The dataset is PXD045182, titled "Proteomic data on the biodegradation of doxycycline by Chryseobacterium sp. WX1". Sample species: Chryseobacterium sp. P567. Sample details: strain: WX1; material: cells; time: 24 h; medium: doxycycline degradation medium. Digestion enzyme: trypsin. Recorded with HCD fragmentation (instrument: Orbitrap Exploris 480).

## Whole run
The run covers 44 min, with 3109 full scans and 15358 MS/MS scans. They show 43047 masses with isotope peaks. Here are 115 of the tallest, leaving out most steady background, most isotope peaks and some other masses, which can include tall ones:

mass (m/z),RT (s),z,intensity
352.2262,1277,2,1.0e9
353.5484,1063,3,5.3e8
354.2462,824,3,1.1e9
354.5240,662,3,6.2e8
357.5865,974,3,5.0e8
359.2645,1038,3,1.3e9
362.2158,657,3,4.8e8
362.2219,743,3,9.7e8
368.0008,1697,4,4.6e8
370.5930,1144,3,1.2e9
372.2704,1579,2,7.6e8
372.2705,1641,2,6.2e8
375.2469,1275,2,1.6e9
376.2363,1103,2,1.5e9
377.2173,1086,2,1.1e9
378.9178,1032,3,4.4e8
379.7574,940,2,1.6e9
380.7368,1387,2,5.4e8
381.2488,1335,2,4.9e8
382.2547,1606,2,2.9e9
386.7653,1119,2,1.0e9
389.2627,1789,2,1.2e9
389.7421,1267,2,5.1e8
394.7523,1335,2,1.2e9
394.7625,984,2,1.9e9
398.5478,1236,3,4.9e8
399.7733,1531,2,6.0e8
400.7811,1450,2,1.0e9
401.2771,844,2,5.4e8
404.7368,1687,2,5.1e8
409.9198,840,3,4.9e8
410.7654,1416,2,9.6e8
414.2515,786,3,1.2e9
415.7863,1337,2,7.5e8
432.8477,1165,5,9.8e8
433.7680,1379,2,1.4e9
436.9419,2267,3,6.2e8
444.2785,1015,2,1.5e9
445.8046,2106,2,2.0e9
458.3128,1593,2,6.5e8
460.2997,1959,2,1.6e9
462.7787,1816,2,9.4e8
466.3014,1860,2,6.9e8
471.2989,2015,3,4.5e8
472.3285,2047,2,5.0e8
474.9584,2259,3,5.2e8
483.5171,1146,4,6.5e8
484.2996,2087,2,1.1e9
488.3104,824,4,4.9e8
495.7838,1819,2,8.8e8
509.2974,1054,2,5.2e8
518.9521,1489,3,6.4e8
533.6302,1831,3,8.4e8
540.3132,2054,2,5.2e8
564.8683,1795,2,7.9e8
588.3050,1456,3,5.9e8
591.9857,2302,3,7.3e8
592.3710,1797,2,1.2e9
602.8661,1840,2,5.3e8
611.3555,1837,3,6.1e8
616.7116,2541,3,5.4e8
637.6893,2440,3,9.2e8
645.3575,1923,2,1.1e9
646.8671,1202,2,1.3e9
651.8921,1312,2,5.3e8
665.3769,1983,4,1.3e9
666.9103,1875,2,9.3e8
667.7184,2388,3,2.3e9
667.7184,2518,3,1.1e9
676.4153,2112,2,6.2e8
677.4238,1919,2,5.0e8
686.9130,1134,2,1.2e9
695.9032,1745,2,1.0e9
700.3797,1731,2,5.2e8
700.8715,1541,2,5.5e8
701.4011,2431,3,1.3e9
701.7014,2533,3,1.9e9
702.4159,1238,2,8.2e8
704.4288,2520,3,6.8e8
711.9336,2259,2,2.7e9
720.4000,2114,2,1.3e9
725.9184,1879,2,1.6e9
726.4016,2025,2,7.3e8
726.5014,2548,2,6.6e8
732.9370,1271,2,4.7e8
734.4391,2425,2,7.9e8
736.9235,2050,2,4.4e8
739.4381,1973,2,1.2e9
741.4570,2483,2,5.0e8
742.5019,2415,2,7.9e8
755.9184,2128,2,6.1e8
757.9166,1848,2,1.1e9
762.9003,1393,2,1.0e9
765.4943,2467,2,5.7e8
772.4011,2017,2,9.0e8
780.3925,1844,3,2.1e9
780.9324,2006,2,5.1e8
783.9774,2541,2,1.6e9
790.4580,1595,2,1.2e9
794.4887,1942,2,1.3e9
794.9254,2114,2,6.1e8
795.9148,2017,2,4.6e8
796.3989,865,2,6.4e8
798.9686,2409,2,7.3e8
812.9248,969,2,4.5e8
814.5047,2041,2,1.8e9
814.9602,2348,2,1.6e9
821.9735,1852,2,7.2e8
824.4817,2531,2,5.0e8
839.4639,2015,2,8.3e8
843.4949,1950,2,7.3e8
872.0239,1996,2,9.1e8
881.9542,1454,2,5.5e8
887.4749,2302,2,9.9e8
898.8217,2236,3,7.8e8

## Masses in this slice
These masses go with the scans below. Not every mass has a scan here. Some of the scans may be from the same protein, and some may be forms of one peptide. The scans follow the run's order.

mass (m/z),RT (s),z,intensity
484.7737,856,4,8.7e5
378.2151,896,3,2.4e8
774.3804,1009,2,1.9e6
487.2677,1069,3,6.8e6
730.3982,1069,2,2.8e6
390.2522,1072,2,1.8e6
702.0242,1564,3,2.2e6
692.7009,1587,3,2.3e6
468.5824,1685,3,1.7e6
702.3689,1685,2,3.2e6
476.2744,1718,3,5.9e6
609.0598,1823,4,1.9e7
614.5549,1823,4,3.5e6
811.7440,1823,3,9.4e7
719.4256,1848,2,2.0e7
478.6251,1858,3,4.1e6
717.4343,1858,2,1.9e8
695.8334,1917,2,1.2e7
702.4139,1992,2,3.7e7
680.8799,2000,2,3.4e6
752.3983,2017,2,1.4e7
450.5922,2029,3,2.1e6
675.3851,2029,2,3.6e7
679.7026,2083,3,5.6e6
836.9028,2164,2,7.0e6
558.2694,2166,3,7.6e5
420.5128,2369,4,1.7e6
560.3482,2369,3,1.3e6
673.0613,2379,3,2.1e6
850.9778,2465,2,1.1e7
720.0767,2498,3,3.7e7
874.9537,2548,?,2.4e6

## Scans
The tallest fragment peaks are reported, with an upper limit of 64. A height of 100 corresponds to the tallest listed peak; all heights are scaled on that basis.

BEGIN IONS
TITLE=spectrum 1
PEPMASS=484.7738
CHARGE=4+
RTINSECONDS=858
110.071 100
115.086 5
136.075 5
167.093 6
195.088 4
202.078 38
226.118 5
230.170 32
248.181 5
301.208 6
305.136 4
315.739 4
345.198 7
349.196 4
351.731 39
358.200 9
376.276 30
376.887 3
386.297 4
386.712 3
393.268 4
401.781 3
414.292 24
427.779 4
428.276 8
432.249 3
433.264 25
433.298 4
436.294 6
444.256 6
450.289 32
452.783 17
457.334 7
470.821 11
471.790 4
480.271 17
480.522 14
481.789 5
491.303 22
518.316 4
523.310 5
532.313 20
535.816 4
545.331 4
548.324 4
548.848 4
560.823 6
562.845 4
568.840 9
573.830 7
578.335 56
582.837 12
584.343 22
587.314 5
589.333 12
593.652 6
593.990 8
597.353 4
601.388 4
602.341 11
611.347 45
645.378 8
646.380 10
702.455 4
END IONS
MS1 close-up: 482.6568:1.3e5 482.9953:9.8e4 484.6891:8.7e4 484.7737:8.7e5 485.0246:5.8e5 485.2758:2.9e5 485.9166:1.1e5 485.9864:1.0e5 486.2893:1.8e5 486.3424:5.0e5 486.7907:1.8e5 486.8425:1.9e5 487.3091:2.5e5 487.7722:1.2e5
Possible identities:
1. [TMT6plex]-K[TMT6plex]DYPTTGHSDK[TMT6plex], confident
From: Alpha/beta hydrolase (EU348_20090, A0A411DSJ0, Chryseobacterium indologenes)
Peak assignments:
y1	376.276
y2	491.303
y3	578.335
y4++	358.200
y5++	386.712
b2	702.455
b2++	351.731
b3++	433.264
b4++	481.789
b5++	532.313
b6++	582.837
b7++	611.347
y4-H2O++	349.196
b5-H2O++	523.310
b6-H2O++	573.830
b7-H2O++	602.341
precursor-H2O++++	480.271
precursor-NH3++++	480.522
int(GH-CO)	167.093
int(GH)	195.088
Imm-H	110.071
Imm-Y	136.075
intact tag	230.170

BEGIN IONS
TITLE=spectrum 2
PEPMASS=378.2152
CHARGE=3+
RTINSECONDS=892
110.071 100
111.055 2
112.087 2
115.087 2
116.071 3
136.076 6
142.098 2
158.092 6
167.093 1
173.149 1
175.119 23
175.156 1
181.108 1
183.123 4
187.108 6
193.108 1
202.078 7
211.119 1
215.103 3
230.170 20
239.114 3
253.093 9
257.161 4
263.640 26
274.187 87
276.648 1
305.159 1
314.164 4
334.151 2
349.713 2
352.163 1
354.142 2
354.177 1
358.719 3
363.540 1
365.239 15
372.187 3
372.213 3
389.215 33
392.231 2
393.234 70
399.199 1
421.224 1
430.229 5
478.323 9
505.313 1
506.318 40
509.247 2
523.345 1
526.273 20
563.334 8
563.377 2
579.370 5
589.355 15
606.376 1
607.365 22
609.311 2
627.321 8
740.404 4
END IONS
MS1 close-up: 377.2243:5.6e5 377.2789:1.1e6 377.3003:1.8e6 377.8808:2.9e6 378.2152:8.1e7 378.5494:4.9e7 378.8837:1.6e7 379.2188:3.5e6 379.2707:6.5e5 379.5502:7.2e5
Possible identities:
1. [TMT6plex]-YLTHDVR, confident
From: Fumarate hydratase class I (EU348_13525, A0A411DP99, Chryseobacterium indologenes)
Peak assignments:
y1	175.119
y2	274.187
y3	389.215
y4	526.273
y4++	263.640
y5	627.321
y5++	314.164
y6	740.404
b1	393.234
b2	506.318
b3	607.365
b5++	430.229
y1-NH3	158.092
y2-NH3	257.161
y3-NH3	372.187
y4-NH3	509.247
y5-H2O	609.311
y5-H2O++	305.159
b3-H2O	589.355
b5-H2O++	421.224
a1	365.239
a2	478.323
a3	579.370
precursor-H2O+++	372.213
int(DV-CO)	187.108
int(TH-CO)	211.119
int(DV)	215.103
int(TH)	239.114
int(HD)	253.093
int(HDV)	352.163
int(THD)	354.142
Imm-H	110.071
Imm-R-NH3	112.087
Imm-Y	136.076
intact tag	230.170

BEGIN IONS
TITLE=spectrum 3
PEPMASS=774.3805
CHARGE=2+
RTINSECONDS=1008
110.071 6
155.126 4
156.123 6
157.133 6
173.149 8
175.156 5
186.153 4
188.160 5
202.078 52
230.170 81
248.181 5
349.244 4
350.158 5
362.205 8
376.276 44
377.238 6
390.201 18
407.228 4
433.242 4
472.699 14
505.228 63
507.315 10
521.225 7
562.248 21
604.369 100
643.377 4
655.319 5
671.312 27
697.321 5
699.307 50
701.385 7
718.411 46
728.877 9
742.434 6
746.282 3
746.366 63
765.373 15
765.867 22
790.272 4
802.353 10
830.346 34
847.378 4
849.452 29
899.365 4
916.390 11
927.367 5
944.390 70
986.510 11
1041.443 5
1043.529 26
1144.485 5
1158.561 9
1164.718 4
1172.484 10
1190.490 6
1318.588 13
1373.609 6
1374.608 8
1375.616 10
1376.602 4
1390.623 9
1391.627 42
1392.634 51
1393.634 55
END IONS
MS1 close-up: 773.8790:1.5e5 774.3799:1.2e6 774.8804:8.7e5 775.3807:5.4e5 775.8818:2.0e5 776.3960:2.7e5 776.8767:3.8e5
Possible identities:
1. [TMT6plex]-C[Carbamidomethyl]DGHMNPMK[TMT6plex], confident
From: FAD-dependent oxidoreductase (EG352_03665, A0AAD1DUC0, Chryseobacterium indologenes)
Peak assignments:
y1	376.276
y2	507.315
y3	604.369
y4	718.411
y5	849.452
y6	986.510
y7	1043.529
y8	1158.561
b1	390.201
b2	505.228
b3	562.248
b4	699.307
b4++	350.158
b5	830.346
b6	944.390
b6++	472.699
b7	1041.443
b7++	521.225
b8	1172.484
y4-NH3	701.385
b6-NH3	927.367
a1	362.205
a4	671.312
a5	802.353
a6	916.390
a8	1144.485
precursor-H2O++	765.373
precursor-NH3++	765.867
Imm-H	110.071
intact tag	230.170

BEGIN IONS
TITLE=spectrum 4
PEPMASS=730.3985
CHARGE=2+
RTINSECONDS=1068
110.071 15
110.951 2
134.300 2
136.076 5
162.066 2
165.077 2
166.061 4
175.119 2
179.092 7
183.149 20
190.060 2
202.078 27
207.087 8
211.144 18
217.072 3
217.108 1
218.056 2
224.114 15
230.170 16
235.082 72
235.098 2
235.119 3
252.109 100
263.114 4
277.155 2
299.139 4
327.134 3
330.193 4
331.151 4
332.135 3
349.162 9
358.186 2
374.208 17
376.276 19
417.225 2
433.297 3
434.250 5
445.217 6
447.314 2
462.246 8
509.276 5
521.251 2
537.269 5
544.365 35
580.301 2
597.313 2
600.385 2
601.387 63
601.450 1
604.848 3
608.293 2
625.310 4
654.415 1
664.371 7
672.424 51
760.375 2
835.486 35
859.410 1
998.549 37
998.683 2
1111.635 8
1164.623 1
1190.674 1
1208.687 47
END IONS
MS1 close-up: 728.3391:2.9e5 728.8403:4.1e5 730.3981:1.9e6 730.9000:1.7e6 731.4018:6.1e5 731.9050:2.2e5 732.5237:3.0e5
Possible identities:
1. NHPIYYAGPAK[TMT6plex], confident
From: Fumarate hydratase class I (EU348_13525, A0A411DP99, Chryseobacterium indologenes)
Peak assignments:
y1	376.276
y2	447.314
y3	544.365
y4	601.387
y5	672.424
y6	835.486
y7	998.549
y8	1111.635
y9	1208.687
y9++	604.848
b2	252.109
b3	349.162
b4	462.246
b5	625.310
b7	859.410
b2-NH3	235.082
b3-H2O	331.151
b3-NH3	332.135
b4-NH3	445.217
a2	224.114
a4	434.250
a5	597.313
int(PI-CO)	183.149
int(PI)	211.144
int(HP)	235.119
int(IY)	277.155
int(YY-CO)	299.139
int(YY)	327.134
int(PIY)	374.208
int(PIYY)	537.269
Imm-H	110.071
Imm-Y	136.076
intact tag	230.170

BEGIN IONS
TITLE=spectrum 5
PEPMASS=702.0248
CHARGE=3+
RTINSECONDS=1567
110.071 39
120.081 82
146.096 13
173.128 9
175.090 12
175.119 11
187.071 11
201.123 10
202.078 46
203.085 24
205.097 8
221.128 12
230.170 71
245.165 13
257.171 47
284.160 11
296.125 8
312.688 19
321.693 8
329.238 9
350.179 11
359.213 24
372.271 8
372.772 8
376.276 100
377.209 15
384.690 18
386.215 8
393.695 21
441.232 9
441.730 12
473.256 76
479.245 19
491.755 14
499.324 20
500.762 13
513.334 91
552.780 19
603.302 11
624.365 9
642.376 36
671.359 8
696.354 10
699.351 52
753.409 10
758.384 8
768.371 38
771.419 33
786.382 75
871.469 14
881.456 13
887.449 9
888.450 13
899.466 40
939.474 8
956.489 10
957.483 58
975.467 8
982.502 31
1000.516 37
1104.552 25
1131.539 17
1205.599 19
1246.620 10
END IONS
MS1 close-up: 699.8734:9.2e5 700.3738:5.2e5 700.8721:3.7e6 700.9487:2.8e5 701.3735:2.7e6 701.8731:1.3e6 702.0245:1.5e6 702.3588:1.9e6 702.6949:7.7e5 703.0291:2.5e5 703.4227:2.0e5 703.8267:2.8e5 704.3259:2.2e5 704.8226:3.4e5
Possible identities:
1. [TMT6plex]-ENPESLTFGEEEHK[TMT6plex], confident
From: Acyl-CoA dehydrogenase (EG352_02210, A0A5R9PM26, Chryseobacterium indologenes)
Peak assignments:
y1	376.276
y2	513.334
y2++	257.171
y3	642.376
y3++	321.693
y4	771.419
y4++	386.215
y6	957.483
y6++	479.245
y7	1104.552
y7++	552.780
y8	1205.599
y8++	603.302
b1	359.213
b2	473.256
b4	699.351
b5	786.382
b6	899.466
b7	1000.516
y3-H2O	624.365
y3-H2O++	312.688
y4-H2O	753.409
y4-H2O++	377.209
y5-H2O++	441.730
y6-H2O	939.474
b5-H2O	768.371
b6-H2O	881.456
b7-H2O	982.502
a4	671.359
a5	758.384
a6	871.469
precursor-NH3+++	696.354
int(SL-CO)	173.128
int(GE)	187.071
int(SL)	201.123
int(FG)	205.097
Imm-H	110.071
Imm-F	120.081
intact tag	230.170

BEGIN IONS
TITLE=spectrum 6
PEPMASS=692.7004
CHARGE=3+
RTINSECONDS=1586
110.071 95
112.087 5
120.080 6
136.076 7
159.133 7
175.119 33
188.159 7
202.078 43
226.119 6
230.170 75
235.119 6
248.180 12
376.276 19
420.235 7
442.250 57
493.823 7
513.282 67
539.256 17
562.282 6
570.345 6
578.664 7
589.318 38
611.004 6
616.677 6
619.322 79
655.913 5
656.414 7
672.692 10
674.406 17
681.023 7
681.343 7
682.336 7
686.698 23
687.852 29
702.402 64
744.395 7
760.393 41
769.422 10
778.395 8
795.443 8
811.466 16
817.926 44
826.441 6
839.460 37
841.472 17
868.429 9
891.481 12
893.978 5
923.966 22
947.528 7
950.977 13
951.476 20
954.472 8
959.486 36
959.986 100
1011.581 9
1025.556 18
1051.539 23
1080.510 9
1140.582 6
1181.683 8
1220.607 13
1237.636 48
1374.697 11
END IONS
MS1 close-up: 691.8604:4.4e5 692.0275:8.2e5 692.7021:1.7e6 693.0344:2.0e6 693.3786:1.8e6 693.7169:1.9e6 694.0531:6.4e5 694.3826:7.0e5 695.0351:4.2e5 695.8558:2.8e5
Possible identities:
1. [TMT6plex]-PDFLHPDK[TMT6plex]ENYSR, confident
From: Holliday junction branch migration complex subunit RuvB (ruvB, A0A1N7LCM7, Chryseobacterium gambrini)
Peak assignments:
y1	175.119
y4	539.256
y6	1025.556
y6++	513.282
y7	1140.582
y8	1237.636
y8++	619.322
y9	1374.697
y9++	687.852
y10++	744.395
y11++	817.926
b2	442.250
b3	589.318
b4	702.402
b5	839.460
b5++	420.235
b7	1051.539
b9++	769.422
b10++	826.441
y7-NH3++	562.282
y8-NH3	1220.607
a4	674.406
a5	811.466
precursor-H2O+++	686.698
int(HP)	235.119
int(PDK[TMT6plex])	570.345
Imm-H	110.071
Imm-R-NH3	112.087
Imm-F	120.080
Imm-Y	136.076
intact tag	230.170

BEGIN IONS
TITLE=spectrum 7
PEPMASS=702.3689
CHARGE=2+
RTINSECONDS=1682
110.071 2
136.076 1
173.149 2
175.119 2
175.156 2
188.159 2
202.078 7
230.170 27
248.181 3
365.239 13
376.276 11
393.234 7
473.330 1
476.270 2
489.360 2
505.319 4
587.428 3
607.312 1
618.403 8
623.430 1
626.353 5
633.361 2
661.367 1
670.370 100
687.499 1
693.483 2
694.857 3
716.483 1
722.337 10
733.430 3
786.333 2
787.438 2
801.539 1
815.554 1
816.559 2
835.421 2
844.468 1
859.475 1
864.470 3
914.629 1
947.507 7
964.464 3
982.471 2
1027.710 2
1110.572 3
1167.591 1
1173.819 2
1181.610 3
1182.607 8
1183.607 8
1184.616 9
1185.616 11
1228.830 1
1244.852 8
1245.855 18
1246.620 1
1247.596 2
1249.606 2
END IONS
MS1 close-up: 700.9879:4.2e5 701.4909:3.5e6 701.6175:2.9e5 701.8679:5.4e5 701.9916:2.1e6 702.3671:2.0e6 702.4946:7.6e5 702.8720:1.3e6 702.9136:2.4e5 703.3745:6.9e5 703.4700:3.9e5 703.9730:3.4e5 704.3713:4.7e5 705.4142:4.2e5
Possible identities:
1. [TMT6plex]-YM[Oxidation]MDIEK[TMT6plex], probable
2. [TMT6plex]-YMM[Oxidation]DIEK[TMT6plex], unlikely
From: Acyl-CoA dehydrogenase (EG352_02210, A0A5R9PM26, Chryseobacterium indologenes)
Peak assignments, taking the likeliest candidate:
y1	376.276
y2	505.319
y3	618.403
y4	733.430
y5	864.470
b1	393.234
b4	786.333
y6-CH4SO	947.507
b2-CH4SO	476.270
b3-CH4SO	607.312
b4-CH4SO	722.337
b5-CH4SO	835.421
b6-CH4SO	964.464
a1	365.239
precursor-CH4SO++	670.370
Imm-Y	136.076
intact tag	230.170

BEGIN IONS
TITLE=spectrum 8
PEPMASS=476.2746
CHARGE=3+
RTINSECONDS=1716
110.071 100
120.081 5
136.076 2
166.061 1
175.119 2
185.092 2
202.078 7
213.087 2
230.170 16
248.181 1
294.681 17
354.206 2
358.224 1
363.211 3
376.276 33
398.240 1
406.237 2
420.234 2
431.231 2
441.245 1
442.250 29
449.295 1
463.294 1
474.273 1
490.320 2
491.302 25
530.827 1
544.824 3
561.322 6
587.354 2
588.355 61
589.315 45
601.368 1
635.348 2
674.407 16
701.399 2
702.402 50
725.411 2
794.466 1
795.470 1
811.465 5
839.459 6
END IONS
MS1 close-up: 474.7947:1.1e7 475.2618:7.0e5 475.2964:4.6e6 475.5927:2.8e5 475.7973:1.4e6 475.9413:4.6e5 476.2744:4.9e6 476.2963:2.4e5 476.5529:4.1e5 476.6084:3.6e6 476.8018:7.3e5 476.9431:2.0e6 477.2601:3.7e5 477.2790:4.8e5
Compared with scan 6, this peptide measures about 649.28 Da lighter. Recurring here: scan 6's b2, b3, b4, b5 and b5++. Moved by the same mass, divided by the ion's charge: that scan's y6 to 376.276 (y1 here), y7 to 491.302 (y2 here), y8 to 588.355 (y3 here), y8++ to 294.681 (y3++ here), y9 to 725.411 (y4 here).
Possible identities:
1. [TMT6plex]-PDFLHPDK[TMT6plex], confident
From: Holliday junction branch migration complex subunit RuvB (ruvB, A0A1N7LCM7, Chryseobacterium gambrini)
Peak assignments:
y1	376.276
y2	491.302
y3	588.355
y3++	294.681
y4	725.411
y4++	363.211
b2	442.250
b3	589.315
b4	702.402
b5	839.459
b5++	420.234
y2-NH3	474.273
y4-H2O++	354.206
a3	561.322
a4	674.407
a5	811.465
int(PD-CO)	185.092
int(PD)	213.087
Imm-H	110.071
Imm-F	120.081
intact tag	230.170

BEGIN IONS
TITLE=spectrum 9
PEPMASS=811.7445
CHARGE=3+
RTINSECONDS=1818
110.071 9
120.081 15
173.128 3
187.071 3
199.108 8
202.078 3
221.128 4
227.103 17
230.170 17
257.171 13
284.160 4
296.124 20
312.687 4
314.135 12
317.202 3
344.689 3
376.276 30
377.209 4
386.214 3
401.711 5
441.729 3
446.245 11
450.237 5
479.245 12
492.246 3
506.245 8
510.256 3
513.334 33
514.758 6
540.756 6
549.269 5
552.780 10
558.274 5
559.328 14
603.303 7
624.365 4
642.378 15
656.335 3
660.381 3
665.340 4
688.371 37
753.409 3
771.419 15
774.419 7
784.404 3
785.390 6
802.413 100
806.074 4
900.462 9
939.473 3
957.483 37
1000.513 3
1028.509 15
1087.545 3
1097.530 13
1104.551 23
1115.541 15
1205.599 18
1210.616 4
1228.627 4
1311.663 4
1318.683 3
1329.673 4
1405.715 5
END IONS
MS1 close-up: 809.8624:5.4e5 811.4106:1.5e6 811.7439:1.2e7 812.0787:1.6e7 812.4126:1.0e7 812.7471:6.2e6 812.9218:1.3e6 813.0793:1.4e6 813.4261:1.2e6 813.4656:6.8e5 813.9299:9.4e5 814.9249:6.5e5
Compared with scan 5, this peptide measures about 329.16 Da heavier. Shared peaks include that scan's y4, y4++, y6, y6++, y7, y7++, y8 and y8++. Shifted by that mass: that scan's b1 to 688.371 (b4 here), b2 to 802.413 (b5 here), b4 to 1028.509 (b7 here), b5 to 1115.541 (b8 here), b6 to 1228.627 (b9 here).
Possible identities:
1. [TMT6plex]-SELENPESLTFGEEEHK[TMT6plex], confident
From: Acyl-CoA dehydrogenase (EG352_02210, A0A5R9PM26, Chryseobacterium indologenes)
Peak assignments:
y1	376.276
y2	513.334
y2++	257.171
y3	642.378
y4	771.419
y4++	386.214
y5	900.462
y6	957.483
y6++	479.245
y7	1104.551
y7++	552.780
y8	1205.599
y8++	603.303
y9	1318.683
y10	1405.715
b1	317.202
b2	446.245
b3	559.328
b4	688.371
b5	802.413
b7	1028.509
b8	1115.541
b9	1228.627
b10	1329.673
y3-H2O	624.365
y3-H2O++	312.687
y4-H2O	753.409
y4-H2O++	377.209
y5-H2O++	441.729
y6-H2O	939.473
b5-H2O	784.404
b5-NH3	785.390
b8-H2O	1097.530
b9-H2O	1210.616
b10-H2O	1311.663
a4	660.381
a5	774.419
a7	1000.513
a8	1087.545
precursor-NH3+++	806.074
int(GE)	187.071
int(PE-CO)	199.108
int(PE)	227.103
int(PES-H2O)	296.124
int(PES)	314.135
Imm-H	110.071
Imm-F	120.081
intact tag	230.170

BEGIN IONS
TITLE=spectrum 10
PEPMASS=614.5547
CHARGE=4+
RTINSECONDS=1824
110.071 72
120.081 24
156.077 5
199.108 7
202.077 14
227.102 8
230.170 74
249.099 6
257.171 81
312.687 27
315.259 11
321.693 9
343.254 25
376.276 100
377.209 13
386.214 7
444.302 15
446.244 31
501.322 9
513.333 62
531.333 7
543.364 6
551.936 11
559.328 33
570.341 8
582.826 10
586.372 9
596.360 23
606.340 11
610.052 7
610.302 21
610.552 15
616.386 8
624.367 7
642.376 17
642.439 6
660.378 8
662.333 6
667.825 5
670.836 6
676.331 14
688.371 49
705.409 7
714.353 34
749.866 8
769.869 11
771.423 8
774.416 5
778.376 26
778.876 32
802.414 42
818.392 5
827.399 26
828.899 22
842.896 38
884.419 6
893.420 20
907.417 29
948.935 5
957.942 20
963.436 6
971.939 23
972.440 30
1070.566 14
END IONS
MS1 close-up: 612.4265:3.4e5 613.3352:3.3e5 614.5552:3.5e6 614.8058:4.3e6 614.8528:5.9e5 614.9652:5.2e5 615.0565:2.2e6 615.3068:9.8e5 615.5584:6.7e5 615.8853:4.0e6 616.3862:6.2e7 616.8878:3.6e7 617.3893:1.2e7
Possible identities: no reliable match

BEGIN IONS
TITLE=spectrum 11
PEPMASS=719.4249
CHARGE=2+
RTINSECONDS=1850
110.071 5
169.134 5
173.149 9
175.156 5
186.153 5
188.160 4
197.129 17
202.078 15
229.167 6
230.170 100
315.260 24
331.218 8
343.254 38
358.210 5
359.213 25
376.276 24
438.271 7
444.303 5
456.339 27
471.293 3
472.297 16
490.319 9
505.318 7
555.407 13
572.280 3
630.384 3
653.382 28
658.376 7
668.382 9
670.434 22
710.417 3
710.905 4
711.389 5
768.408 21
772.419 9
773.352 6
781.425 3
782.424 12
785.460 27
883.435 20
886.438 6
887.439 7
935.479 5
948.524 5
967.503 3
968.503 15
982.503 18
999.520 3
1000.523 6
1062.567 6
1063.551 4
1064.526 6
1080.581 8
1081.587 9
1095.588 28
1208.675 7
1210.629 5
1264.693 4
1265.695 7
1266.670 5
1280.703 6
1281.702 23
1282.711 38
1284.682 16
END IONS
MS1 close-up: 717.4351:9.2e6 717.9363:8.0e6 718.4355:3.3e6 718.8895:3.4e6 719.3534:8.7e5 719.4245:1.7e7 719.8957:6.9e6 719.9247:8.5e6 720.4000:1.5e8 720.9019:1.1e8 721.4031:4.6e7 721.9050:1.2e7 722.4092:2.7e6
Possible identities:
1. [TMT6plex]-ILVDDYNK[TMT6plex], probable
From: NADH:ubiquinone reductase (non-electrogenic) (EU348_07750, A0A411DL20, Chryseobacterium indologenes)
Peak assignments:
y1	376.276
y2	490.319
y3	653.382
y4	768.408
y5	883.435
y6	982.503
y7	1095.588
b1	343.254
b2	456.339
b3	555.407
b4	670.434
b5	785.460
b6	948.524
b7	1062.567
a1	315.260
precursor-H2O++	710.417
precursor-NH3++	710.905
intact tag	230.170

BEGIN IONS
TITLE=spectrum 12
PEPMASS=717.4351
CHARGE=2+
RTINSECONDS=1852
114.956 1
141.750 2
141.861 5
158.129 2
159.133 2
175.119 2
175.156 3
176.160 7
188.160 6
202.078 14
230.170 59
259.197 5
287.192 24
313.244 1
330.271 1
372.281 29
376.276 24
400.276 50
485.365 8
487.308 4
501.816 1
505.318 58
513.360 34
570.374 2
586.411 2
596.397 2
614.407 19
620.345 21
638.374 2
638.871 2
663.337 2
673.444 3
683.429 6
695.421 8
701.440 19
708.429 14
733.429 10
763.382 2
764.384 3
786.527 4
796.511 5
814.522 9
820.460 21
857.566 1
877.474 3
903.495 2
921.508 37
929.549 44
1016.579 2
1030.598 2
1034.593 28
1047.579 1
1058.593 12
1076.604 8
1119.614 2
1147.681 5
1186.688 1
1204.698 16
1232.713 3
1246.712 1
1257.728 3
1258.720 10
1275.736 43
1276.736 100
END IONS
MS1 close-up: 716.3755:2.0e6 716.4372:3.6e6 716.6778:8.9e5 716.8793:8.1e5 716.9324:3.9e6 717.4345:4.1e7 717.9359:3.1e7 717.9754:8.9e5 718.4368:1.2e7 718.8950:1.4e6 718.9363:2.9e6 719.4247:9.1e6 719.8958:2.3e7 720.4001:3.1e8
Possible identities:
1. [TMT6plex]-GIITSIDEK[TMT6plex], confident
From: Elongation factor G (fusA, A0A411DPR5, Chryseobacterium indologenes)
Peak assignments:
y1	376.276
y2	505.318
y3	620.345
y4	733.429
y5	820.460
y6	921.508
y7	1034.593
y8	1147.681
b1	287.192
b2	400.276
b3	513.360
b4	614.407
b5	701.440
b6	814.522
b7	929.549
b8	1058.593
y2-H2O	487.308
y6-H2O	903.495
y7-H2O	1016.579
b4-H2O	596.397
b5-H2O	683.429
b6-H2O	796.511
a1	259.197
a2	372.281
a3	485.365
a4	586.411
a5	673.444
a6	786.527
a8	1030.598
precursor-H2O++	708.429
intact tag	230.170

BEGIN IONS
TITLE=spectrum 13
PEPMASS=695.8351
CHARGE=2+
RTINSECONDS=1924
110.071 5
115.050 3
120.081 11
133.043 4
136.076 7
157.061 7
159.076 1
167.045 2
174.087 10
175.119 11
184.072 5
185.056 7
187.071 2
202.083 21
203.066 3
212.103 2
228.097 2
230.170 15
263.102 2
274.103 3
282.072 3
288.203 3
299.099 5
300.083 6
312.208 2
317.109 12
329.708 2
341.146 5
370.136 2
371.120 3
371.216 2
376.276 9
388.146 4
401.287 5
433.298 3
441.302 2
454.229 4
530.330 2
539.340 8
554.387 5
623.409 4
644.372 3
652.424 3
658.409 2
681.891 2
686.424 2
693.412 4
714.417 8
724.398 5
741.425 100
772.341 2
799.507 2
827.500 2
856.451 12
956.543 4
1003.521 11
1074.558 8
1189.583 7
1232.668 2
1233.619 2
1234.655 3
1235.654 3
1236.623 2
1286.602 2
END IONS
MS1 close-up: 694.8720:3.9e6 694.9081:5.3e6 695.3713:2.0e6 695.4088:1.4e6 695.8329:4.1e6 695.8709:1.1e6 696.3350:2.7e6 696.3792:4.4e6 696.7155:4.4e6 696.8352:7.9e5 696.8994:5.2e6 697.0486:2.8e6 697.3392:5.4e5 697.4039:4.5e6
Possible identities:
1. NSDAFDPNELLR, confident
From: DUF255 domain-containing protein (EU348_04125, A0A411DJ40, Chryseobacterium indologenes)
Peak assignments:
y1	175.119
y2	288.203
y3	401.287
y4	530.330
y5	644.372
y6	741.425
y6++	371.216
y7	856.451
y8	1003.521
y9	1074.558
y10	1189.583
b2	202.083
b3	317.109
b4	388.146
y6-NH3	724.398
b2-H2O	184.072
b2-NH3	185.056
b3-H2O	299.099
b3-NH3	300.083
b4-H2O	370.136
b4-NH3	371.120
a2	174.087
int(DA-CO)	159.076
int(DA)	187.071
int(SD)	203.066
int(PN)	212.103
int(FD)	263.102
int(SDA)	274.103
int(PNE)	341.146
int(PNEL)	454.229
Imm-F	120.081

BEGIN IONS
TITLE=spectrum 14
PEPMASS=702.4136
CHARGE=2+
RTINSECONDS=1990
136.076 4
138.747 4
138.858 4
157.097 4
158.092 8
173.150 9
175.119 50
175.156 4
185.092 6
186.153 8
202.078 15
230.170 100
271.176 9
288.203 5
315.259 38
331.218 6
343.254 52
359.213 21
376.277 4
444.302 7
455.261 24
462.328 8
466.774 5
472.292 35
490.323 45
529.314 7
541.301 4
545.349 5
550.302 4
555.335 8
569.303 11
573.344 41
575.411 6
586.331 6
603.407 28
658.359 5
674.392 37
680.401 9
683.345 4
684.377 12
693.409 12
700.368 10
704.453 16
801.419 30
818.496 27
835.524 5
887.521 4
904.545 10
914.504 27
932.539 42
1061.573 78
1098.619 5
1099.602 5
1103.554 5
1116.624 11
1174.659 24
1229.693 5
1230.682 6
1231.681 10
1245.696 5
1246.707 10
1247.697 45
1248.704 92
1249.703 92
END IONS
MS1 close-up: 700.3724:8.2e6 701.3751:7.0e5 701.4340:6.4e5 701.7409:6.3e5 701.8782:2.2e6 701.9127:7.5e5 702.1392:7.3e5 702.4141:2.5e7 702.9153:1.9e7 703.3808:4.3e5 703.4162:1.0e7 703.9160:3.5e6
Possible identities:
1. [TMT6plex]-LFITNNPSIR, confident
From: NADH:ubiquinone reductase (non-electrogenic) (EU348_07750, A0A411DL20, Chryseobacterium indologenes)
Peak assignments:
y1	175.119
y2	288.203
y4	472.292
y5	586.331
y6	700.368
y7	801.419
y8	914.504
y9	1061.573
b1	343.254
b2	490.323
b3	603.407
b4	704.453
b5	818.496
b6	932.539
b8	1116.624
y1-NH3	158.092
y2-NH3	271.176
y4-NH3	455.261
y5-NH3	569.303
y6-NH3	683.345
b8-H2O	1098.619
b8-NH3	1099.602
a1	315.259
a2	462.328
a3	575.411
a6	904.545
precursor-H2O++	693.409
int(PS-CO)	157.097
int(PS)	185.092
intact tag	230.170

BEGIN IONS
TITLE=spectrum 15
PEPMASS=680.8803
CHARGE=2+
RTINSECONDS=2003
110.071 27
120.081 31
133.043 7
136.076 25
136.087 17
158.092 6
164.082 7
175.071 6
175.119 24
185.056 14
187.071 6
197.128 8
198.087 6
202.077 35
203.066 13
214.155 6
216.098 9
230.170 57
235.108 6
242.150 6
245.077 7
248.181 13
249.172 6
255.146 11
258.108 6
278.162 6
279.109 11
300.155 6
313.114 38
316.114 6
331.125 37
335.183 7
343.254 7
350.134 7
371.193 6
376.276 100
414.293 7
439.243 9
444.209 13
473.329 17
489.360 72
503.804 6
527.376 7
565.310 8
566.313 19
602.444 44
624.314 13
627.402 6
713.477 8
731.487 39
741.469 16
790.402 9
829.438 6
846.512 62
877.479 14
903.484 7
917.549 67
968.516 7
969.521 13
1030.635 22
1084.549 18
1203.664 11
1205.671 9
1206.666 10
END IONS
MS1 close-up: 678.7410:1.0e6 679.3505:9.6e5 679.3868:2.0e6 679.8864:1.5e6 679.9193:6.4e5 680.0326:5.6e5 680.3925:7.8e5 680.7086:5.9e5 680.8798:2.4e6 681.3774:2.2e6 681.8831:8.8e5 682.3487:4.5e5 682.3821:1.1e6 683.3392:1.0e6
Possible identities:
1. DSQLADELLK[TMT6plex], confident
From: DUF255 domain-containing protein (EU348_04125, A0A411DJ40, Chryseobacterium indologenes)
Peak assignments:
y1	376.276
y2	489.360
y3	602.444
y4	731.487
y5	846.512
y6	917.549
y7	1030.635
b2	203.066
b3	331.125
b4	444.209
y4-H2O	713.477
b2-H2O	185.056
b3-H2O	313.114
a2	175.071
int(AD)	187.071
int(SQ-H2O)	198.087
int(QL-CO)	214.155
int(SQ)	216.098
int(QL)	242.150
int(DE)	245.077
int(LAD)	300.155
int(ADE)	316.114
intact tag	230.170

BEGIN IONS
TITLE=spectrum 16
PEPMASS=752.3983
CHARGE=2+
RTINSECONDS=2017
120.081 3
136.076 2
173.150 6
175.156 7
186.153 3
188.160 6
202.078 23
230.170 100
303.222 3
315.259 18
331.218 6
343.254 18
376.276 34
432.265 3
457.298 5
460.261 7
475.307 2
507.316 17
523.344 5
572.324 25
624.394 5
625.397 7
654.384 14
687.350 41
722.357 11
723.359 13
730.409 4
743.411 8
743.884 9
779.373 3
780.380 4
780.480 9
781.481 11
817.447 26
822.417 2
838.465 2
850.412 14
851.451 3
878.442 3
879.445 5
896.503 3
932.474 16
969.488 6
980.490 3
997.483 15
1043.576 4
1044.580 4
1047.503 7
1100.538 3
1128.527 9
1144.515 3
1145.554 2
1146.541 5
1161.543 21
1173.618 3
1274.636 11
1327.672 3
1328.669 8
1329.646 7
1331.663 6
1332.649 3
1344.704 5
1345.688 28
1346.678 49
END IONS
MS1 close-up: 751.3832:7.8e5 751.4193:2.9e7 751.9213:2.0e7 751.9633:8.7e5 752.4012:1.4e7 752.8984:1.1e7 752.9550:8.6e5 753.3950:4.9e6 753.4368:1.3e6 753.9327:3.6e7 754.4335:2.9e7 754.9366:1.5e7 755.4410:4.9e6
Possible identities:
1. [TMT6plex]-INDDYFMK[TMT6plex], confident
From: DUF255 domain-containing protein (EU348_04125, A0A411DJ40, Chryseobacterium indologenes)
Peak assignments:
y1	376.276
y2	507.316
y3	654.384
y4	817.447
y5	932.474
y6	1047.503
y7	1161.543
b1	343.254
b2	457.298
b3	572.324
b4	687.350
b5	850.412
b6	997.483
b7	1128.527
y7-NH3	1144.515
a1	315.259
a5	822.417
a6	969.488
precursor-NH3++	743.884
Imm-F	120.081
Imm-Y	136.076
intact tag	230.170

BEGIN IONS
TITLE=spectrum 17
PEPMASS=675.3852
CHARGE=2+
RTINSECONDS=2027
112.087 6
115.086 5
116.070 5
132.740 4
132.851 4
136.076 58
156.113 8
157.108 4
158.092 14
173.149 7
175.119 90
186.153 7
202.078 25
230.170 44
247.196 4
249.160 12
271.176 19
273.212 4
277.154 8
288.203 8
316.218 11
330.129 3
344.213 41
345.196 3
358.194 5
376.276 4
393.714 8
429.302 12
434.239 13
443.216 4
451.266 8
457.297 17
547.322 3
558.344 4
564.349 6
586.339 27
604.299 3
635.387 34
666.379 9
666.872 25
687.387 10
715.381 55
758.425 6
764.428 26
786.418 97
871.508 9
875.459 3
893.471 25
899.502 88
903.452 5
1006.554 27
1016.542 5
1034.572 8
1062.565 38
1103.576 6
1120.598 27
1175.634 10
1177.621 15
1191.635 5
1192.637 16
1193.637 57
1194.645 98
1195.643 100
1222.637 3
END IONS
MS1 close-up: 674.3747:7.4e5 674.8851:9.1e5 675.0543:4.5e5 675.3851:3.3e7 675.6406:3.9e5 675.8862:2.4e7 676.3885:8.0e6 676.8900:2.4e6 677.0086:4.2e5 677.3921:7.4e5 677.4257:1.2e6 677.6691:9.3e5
Possible identities:
1. [TMT6plex]-NIEEALYLR, confident
From: NADH:ubiquinone reductase (non-electrogenic) (EU348_07750, A0A411DL20, Chryseobacterium indologenes)
Peak assignments:
y1	175.119
y2	288.203
y3	451.266
y4	564.349
y5	635.387
y6	764.428
y7	893.471
y8	1006.554
b1	344.213
b2	457.297
b3	586.339
b4	715.381
b5	786.418
b6	899.502
b7	1062.565
y1-H2O	157.108
y1-NH3	158.092
y2-NH3	271.176
y3-NH3	434.239
y4-NH3	547.322
y7-H2O	875.459
a1	316.218
a2	429.302
a3	558.344
a4	687.387
a5	758.425
a6	871.508
a7	1034.572
precursor-H2O++	666.379
precursor-NH3++	666.872
int(LY-CO)	249.160
int(LY)	277.154
int(EEA)	330.129
int(IEEA)	443.216
Imm-R-NH3	112.087
Imm-Y	136.076
intact tag	230.170

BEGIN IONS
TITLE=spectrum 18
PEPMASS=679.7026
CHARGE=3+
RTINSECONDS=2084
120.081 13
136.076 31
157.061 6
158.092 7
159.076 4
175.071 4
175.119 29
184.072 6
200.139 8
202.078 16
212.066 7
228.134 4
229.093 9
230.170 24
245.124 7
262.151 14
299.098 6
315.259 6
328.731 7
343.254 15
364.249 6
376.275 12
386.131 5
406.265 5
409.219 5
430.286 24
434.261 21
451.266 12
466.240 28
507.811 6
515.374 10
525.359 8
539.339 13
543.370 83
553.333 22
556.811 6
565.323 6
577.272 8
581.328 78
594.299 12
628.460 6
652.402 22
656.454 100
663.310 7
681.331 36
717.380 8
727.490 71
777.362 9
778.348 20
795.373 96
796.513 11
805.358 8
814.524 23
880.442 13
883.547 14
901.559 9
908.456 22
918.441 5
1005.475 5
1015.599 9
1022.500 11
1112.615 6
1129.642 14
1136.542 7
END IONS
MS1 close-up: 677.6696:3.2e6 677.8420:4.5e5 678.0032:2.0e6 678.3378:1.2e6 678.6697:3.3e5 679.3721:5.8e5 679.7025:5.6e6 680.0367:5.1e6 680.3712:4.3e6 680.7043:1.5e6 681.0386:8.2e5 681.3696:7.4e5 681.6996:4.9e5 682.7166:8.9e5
Possible identities:
1. [TMT6plex]-ISLLASSNNINSQGFSR, confident
From: Outer membrane protein beta-barrel domain-containing protein (EU348_04820, A0A411DJK1, Chryseobacterium indologenes)
Peak assignments:
y1	175.119
y2	262.151
y3	409.219
y4	466.240
y5	594.299
y6	681.331
y7	795.373
y8	908.456
y9	1022.500
y10	1136.542
b1	343.254
b2	430.286
b3	543.370
b4	656.454
b5	727.490
b6	814.524
b7	901.559
b8	1015.599
b9	1129.642
y1-NH3	158.092
y2-NH3	245.124
y5-NH3	577.272
y7-H2O	777.362
y7-NH3	778.348
y9-NH3	1005.475
b3-H2O	525.359
b6-H2O	796.513
b7-H2O	883.547
b9-NH3	1112.615
a1	315.259
a3	515.374
a4	628.460
int(SS-H2O)	157.061
int(AS)	159.076
int(SS)	175.071
int(NI-CO)	200.139
int(NI)	228.134
int(NN)	229.093
Imm-F	120.081
intact tag	230.170

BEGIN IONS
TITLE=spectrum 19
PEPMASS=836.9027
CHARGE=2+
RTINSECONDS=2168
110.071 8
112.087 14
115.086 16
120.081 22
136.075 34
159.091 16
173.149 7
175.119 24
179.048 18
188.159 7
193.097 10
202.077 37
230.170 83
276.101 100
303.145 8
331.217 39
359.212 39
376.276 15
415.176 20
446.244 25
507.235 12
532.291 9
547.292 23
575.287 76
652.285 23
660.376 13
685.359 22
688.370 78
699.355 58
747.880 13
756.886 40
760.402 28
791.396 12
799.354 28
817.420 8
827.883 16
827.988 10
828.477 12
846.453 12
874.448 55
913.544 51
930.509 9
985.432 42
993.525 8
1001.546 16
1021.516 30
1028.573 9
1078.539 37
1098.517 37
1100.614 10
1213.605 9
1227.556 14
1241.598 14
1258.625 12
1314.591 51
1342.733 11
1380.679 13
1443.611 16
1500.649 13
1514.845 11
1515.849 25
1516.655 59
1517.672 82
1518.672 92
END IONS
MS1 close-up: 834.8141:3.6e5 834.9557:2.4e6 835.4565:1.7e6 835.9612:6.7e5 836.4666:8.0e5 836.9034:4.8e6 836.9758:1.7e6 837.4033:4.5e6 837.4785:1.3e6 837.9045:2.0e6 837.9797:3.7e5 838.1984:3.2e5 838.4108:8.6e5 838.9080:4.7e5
Possible identities:
1. [TMT6plex]-ESEIWFGYRPC[Carbamidomethyl], confident
From: FAD-dependent oxidoreductase (EG352_03665, A0AAD1DUC0, Chryseobacterium indologenes)
Peak assignments:
y1	179.048
y2	276.101
y5	652.285
y6	799.354
y7	985.432
y8	1098.517
y9	1227.556
y10	1314.591
b1	359.212
b2	446.244
b3	575.287
b4	688.370
b5	874.448
b6	1021.516
b7	1078.539
b8	1241.598
b9++	699.355
b10++	747.880
y3-NH3	415.176
b9-NH3	1380.679
a1	331.217
a3	547.292
a4	660.376
a5	846.453
a6	993.525
a8	1213.605
Imm-R-NH3	112.087
Imm-F	120.081
Imm-Y	136.075
Imm-W	159.091
intact tag	230.170

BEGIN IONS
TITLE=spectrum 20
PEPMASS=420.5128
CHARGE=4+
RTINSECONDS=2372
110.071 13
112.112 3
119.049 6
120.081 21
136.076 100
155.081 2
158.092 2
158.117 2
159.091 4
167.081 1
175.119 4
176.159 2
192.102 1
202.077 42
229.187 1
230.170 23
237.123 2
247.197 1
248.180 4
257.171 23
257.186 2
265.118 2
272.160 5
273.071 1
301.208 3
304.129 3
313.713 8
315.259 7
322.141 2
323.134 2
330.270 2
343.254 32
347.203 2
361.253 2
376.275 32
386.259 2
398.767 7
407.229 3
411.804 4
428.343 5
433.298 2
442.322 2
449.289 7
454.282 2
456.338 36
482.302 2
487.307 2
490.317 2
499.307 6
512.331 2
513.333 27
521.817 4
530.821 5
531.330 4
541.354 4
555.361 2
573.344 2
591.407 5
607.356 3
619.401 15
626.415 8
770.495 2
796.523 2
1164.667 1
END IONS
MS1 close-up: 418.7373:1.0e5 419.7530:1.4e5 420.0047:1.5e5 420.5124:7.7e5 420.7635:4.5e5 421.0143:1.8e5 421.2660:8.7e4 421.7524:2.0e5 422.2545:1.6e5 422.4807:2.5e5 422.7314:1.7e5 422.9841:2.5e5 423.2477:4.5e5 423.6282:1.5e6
Possible identities:
1. [TMT6plex]-LLYYTGLIHK[TMT6plex], confident
From: Elongation factor G (fusA, A0A411DPR5, Chryseobacterium indologenes)
Peak assignments:
y1	376.275
y2	513.333
y2++	257.171
y3	626.415
y3++	313.713
y5	796.523
y5++	398.767
y6++	449.289
y7++	530.821
b1	343.254
b2	456.338
b3	619.401
y7-H2O++	521.817
a1	315.259
a2	428.343
a3	591.407
int(YT-CO)	237.123
int(YT)	265.118
int(TGL)	272.160
int(YTG-H2O)	304.129
int(YTG)	322.141
Imm-H	110.071
Imm-Y	136.076
intact tag	230.170

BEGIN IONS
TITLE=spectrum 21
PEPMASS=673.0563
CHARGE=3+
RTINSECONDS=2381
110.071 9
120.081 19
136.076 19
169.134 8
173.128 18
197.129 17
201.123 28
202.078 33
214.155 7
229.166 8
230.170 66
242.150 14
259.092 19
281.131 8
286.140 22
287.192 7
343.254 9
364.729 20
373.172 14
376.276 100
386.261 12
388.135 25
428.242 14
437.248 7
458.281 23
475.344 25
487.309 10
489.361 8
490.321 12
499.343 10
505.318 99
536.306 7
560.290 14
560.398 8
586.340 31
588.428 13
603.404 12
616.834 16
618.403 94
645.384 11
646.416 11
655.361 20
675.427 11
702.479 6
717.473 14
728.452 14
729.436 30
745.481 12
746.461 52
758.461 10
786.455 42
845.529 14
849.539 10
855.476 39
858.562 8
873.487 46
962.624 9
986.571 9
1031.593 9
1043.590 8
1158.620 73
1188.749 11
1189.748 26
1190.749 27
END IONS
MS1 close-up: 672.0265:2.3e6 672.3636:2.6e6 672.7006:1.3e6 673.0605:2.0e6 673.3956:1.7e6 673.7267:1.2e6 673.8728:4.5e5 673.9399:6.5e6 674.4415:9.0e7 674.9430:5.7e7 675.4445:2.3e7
Possible identities:
1. [TMT6plex]-IN[Deamidated]QSLSLGDIQLEK[TMT6plex], confident
From: Outer membrane protein beta-barrel domain-containing protein (EU348_04820, A0A411DJK1, Chryseobacterium indologenes)
Peak assignments:
y1	376.276
y2	505.318
y3	618.403
y4	746.461
y7	1031.593
b1	343.254
b2	458.281
b3	586.340
b5	786.455
b6	873.487
b7	986.571
b8	1043.590
b9	1158.620
y2-H2O	487.309
y4-H2O	728.452
y4-NH3	729.436
y4-H2O++	364.729
b4-H2O	655.361
b6-H2O	855.476
a5	758.461
int(SL-CO)	173.128
int(SL)	201.123
int(IQ-CO)	214.155
int(IQ)	242.150
int(LGD)	286.140
int(SLGD)	373.172
intact tag	230.170

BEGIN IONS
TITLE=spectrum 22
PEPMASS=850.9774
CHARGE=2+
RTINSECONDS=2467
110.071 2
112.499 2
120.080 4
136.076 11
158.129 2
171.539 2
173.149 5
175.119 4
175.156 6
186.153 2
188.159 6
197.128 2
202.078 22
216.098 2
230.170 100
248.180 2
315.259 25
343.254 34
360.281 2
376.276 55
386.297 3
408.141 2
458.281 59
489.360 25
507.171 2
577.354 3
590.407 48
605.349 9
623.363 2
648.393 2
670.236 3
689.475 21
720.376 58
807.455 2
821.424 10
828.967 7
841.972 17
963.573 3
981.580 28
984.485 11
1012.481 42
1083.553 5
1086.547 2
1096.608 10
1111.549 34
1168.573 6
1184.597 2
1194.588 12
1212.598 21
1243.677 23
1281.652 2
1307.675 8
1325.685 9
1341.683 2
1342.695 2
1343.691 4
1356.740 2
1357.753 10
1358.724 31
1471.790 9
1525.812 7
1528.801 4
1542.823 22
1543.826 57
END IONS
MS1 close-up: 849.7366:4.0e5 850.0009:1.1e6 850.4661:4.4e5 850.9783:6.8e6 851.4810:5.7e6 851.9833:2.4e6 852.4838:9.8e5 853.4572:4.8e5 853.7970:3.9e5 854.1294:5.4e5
Possible identities:
1. [TMT6plex]-LDFDEYVTLK[TMT6plex], confident
From: SbsA Ig-like domain-containing protein (EU348_13095, A0A411DNW9, Chryseobacterium indologenes)
Peak assignments:
y1	376.276
y2	489.360
y3	590.407
y4	689.475
y6	981.580
y7	1096.608
y8	1243.677
b1	343.254
b2	458.281
b3	605.349
b4	720.376
b6	1012.481
b7	1111.549
b8	1212.598
b9	1325.685
y6-H2O	963.573
y9-NH3	1341.683
b8-H2O	1194.588
b9-H2O	1307.675
a1	315.259
a3	577.354
a6	984.485
a7	1083.553
a8	1184.597
precursor-H2O++	841.972
int(DEY)	408.141
int(DFDE)	507.171
Imm-F	120.080
Imm-Y	136.076
intact tag	230.170
y9-NH3 13C	1342.695

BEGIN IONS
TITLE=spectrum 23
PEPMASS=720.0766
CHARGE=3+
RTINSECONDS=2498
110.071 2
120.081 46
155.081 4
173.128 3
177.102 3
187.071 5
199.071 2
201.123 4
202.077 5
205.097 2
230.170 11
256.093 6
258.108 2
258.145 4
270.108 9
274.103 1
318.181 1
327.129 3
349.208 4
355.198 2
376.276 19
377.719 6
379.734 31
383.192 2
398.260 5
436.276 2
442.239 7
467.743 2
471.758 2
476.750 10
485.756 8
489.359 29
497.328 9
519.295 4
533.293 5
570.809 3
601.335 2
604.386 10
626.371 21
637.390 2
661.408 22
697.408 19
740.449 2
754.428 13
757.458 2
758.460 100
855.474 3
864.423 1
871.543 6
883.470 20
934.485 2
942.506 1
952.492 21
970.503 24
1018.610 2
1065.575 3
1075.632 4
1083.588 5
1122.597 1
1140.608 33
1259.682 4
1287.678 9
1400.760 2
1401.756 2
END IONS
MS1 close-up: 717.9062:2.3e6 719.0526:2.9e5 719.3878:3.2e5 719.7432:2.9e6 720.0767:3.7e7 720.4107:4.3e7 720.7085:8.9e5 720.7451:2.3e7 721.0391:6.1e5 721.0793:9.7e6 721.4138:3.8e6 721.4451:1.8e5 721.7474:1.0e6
Possible identities:
1. [TMT6plex]-PAVEAGESLGFLPGDLK[TMT6plex], confident
From: PhoH-like protein (EU348_02480, A0A411DI91, Chryseobacterium indologenes)
Peak assignments:
y1	376.276
y2	489.359
y3	604.386
y4	661.408
y5	758.460
y5++	379.734
y6	871.543
y6++	436.276
y7	1018.610
y8	1075.632
b2	398.260
b3	497.328
b4	626.371
b5	697.408
b6	754.428
b7	883.470
b8	970.503
b9	1083.588
b10	1140.608
b11	1287.678
b12	1400.760
y5-H2O	740.449
b8-H2O	952.492
b9-H2O	1065.575
b10-H2O	1122.597
a7	855.474
a8	942.506
a11	1259.682
int(PG)	155.081
int(SL-CO)	173.128
int(GF-CO)	177.102
int(GE)	187.071
int(SL)	201.123
int(GF)	205.097
int(GES-H2O)	256.093
int(EAG)	258.108
int(SLG)	258.145
int(PGD)	270.108
int(GES)	274.103
int(LGF)	318.181
int(LPGD)	383.192
Imm-F	120.081
intact tag	230.170
b12 13C	1401.756

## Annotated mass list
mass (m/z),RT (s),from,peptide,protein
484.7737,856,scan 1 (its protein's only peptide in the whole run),[TMT6plex]-K[TMT6plex]DYPTTGHSDK[TMT6plex],Alpha/beta hydrolase (A0A411DSJ0) (rests on one peptide)
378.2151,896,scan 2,[TMT6plex]-YLTHDVR,Fumarate hydratase class I (A0A411DP99)
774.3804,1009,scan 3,[TMT6plex]-C[Carbamidomethyl]DGHMNPMK[TMT6plex],FAD-dependent oxidoreductase (A0AAD1DUC0)
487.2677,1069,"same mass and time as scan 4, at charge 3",NHPIYYAGPAK[TMT6plex],Fumarate hydratase class I (A0A411DP99)
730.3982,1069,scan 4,NHPIYYAGPAK[TMT6plex],Fumarate hydratase class I (A0A411DP99)
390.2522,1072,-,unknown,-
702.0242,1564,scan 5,[TMT6plex]-ENPESLTFGEEEHK[TMT6plex],Acyl-CoA dehydrogenase (A0A5R9PM26)
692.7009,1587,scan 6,[TMT6plex]-PDFLHPDK[TMT6plex]ENYSR,ruvB
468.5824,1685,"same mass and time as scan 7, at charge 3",[TMT6plex]-YM[Oxidation]MDIEK[TMT6plex] (site uncertain),Acyl-CoA dehydrogenase (A0A5R9PM26)
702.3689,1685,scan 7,[TMT6plex]-YM[Oxidation]MDIEK[TMT6plex] (site uncertain),Acyl-CoA dehydrogenase (A0A5R9PM26)
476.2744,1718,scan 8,[TMT6plex]-PDFLHPDK[TMT6plex],ruvB
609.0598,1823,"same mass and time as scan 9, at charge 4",[TMT6plex]-SELENPESLTFGEEEHK[TMT6plex],Acyl-CoA dehydrogenase (A0A5R9PM26)
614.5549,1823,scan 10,unknown,-
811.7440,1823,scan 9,[TMT6plex]-SELENPESLTFGEEEHK[TMT6plex],Acyl-CoA dehydrogenase (A0A5R9PM26)
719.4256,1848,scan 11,[TMT6plex]-ILVDDYNK[TMT6plex],NADH:ubiquinone reductase (non-electrogenic) (A0A411DL20)
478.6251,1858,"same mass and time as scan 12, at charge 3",[TMT6plex]-GIITSIDEK[TMT6plex],fusA
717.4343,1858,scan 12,[TMT6plex]-GIITSIDEK[TMT6plex],fusA
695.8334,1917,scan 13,NSDAFDPNELLR,DUF255 domain-containing protein (A0A411DJ40)
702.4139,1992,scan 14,[TMT6plex]-LFITNNPSIR,NADH:ubiquinone reductase (non-electrogenic) (A0A411DL20)
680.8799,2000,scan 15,DSQLADELLK[TMT6plex],DUF255 domain-containing protein (A0A411DJ40)
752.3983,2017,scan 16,[TMT6plex]-INDDYFMK[TMT6plex],DUF255 domain-containing protein (A0A411DJ40)
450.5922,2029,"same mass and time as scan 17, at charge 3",[TMT6plex]-NIEEALYLR,NADH:ubiquinone reductase (non-electrogenic) (A0A411DL20)
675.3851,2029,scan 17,[TMT6plex]-NIEEALYLR,NADH:ubiquinone reductase (non-electrogenic) (A0A411DL20)
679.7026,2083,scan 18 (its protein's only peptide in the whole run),[TMT6plex]-ISLLASSNNINSQGFSR,Outer membrane protein beta-barrel domain-containing protein (A0A411DJK1) (rests on one peptide)
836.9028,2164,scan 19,[TMT6plex]-ESEIWFGYRPC[Carbamidomethyl],FAD-dependent oxidoreductase (A0AAD1DUC0)
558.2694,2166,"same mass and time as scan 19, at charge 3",[TMT6plex]-ESEIWFGYRPC[Carbamidomethyl],FAD-dependent oxidoreductase (A0AAD1DUC0)
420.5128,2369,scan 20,[TMT6plex]-LLYYTGLIHK[TMT6plex],fusA
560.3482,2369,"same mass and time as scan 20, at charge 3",[TMT6plex]-LLYYTGLIHK[TMT6plex],fusA
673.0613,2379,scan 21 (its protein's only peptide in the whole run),[TMT6plex]-IN[Deamidated]QSLSLGDIQLEK[TMT6plex],Outer membrane protein beta-barrel domain-containing protein (A0A411DJK1) (rests on one peptide)
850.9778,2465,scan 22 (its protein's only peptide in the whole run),[TMT6plex]-LDFDEYVTLK[TMT6plex],SbsA Ig-like domain-containing protein (A0A411DNW9) (rests on one peptide)
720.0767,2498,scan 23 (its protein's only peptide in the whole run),[TMT6plex]-PAVEAGESLGFLPGDLK[TMT6plex],PhoH-like protein (A0A411DI91) (rests on one peptide)
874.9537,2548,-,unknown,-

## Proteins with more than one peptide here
- Scans 2 and 4: 2 peptides of Fumarate hydratase class I (EU348_13525, A0A411DP99, Chryseobacterium indologenes). These scans cover residues 290-296 and 411-421 of its 535 residues.
- Scans 3 and 19: 2 peptides of FAD-dependent oxidoreductase (EG352_03665, A0AAD1DUC0, Chryseobacterium indologenes). These scans cover residues 195-203 and 351-361 of its 421 residues.
- Scans 5, 7 and 9: 3 peptides of Acyl-CoA dehydrogenase (EG352_02210, A0A5R9PM26, Chryseobacterium indologenes). These scans cover residues 209-225 and 482-488 of its 591 residues.
- Scans 6 and 8: 2 peptides of Holliday junction branch migration complex subunit RuvB (ruvB, A0A1N7LCM7, Chryseobacterium gambrini). These scans cover residues 2-14 of its 340 residues.
- Scans 11, 14 and 17: 3 peptides of NADH:ubiquinone reductase (non-electrogenic) (EU348_07750, A0A411DL20, Chryseobacterium indologenes). These scans cover residues 125-133, 280-287 and 401-410 of its 423 residues.
- Scans 12 and 20: 2 peptides of Elongation factor G (fusA, A0A411DPR5, Chryseobacterium indologenes). These scans cover residues 76-85 and 677-685 of its 737 residues.
- Scans 13, 15 and 16: 3 peptides of DUF255 domain-containing protein (EU348_04125, A0A411DJ40, Chryseobacterium indologenes). These scans cover residues 251-258, 300-311 and 379-388 of its 391 residues.
- Scans 18 and 21: 2 peptides of Outer membrane protein beta-barrel domain-containing protein (EU348_04820, A0A411DJK1, Chryseobacterium indologenes). These scans cover residues 110-123 and 282-298 of its 938 residues.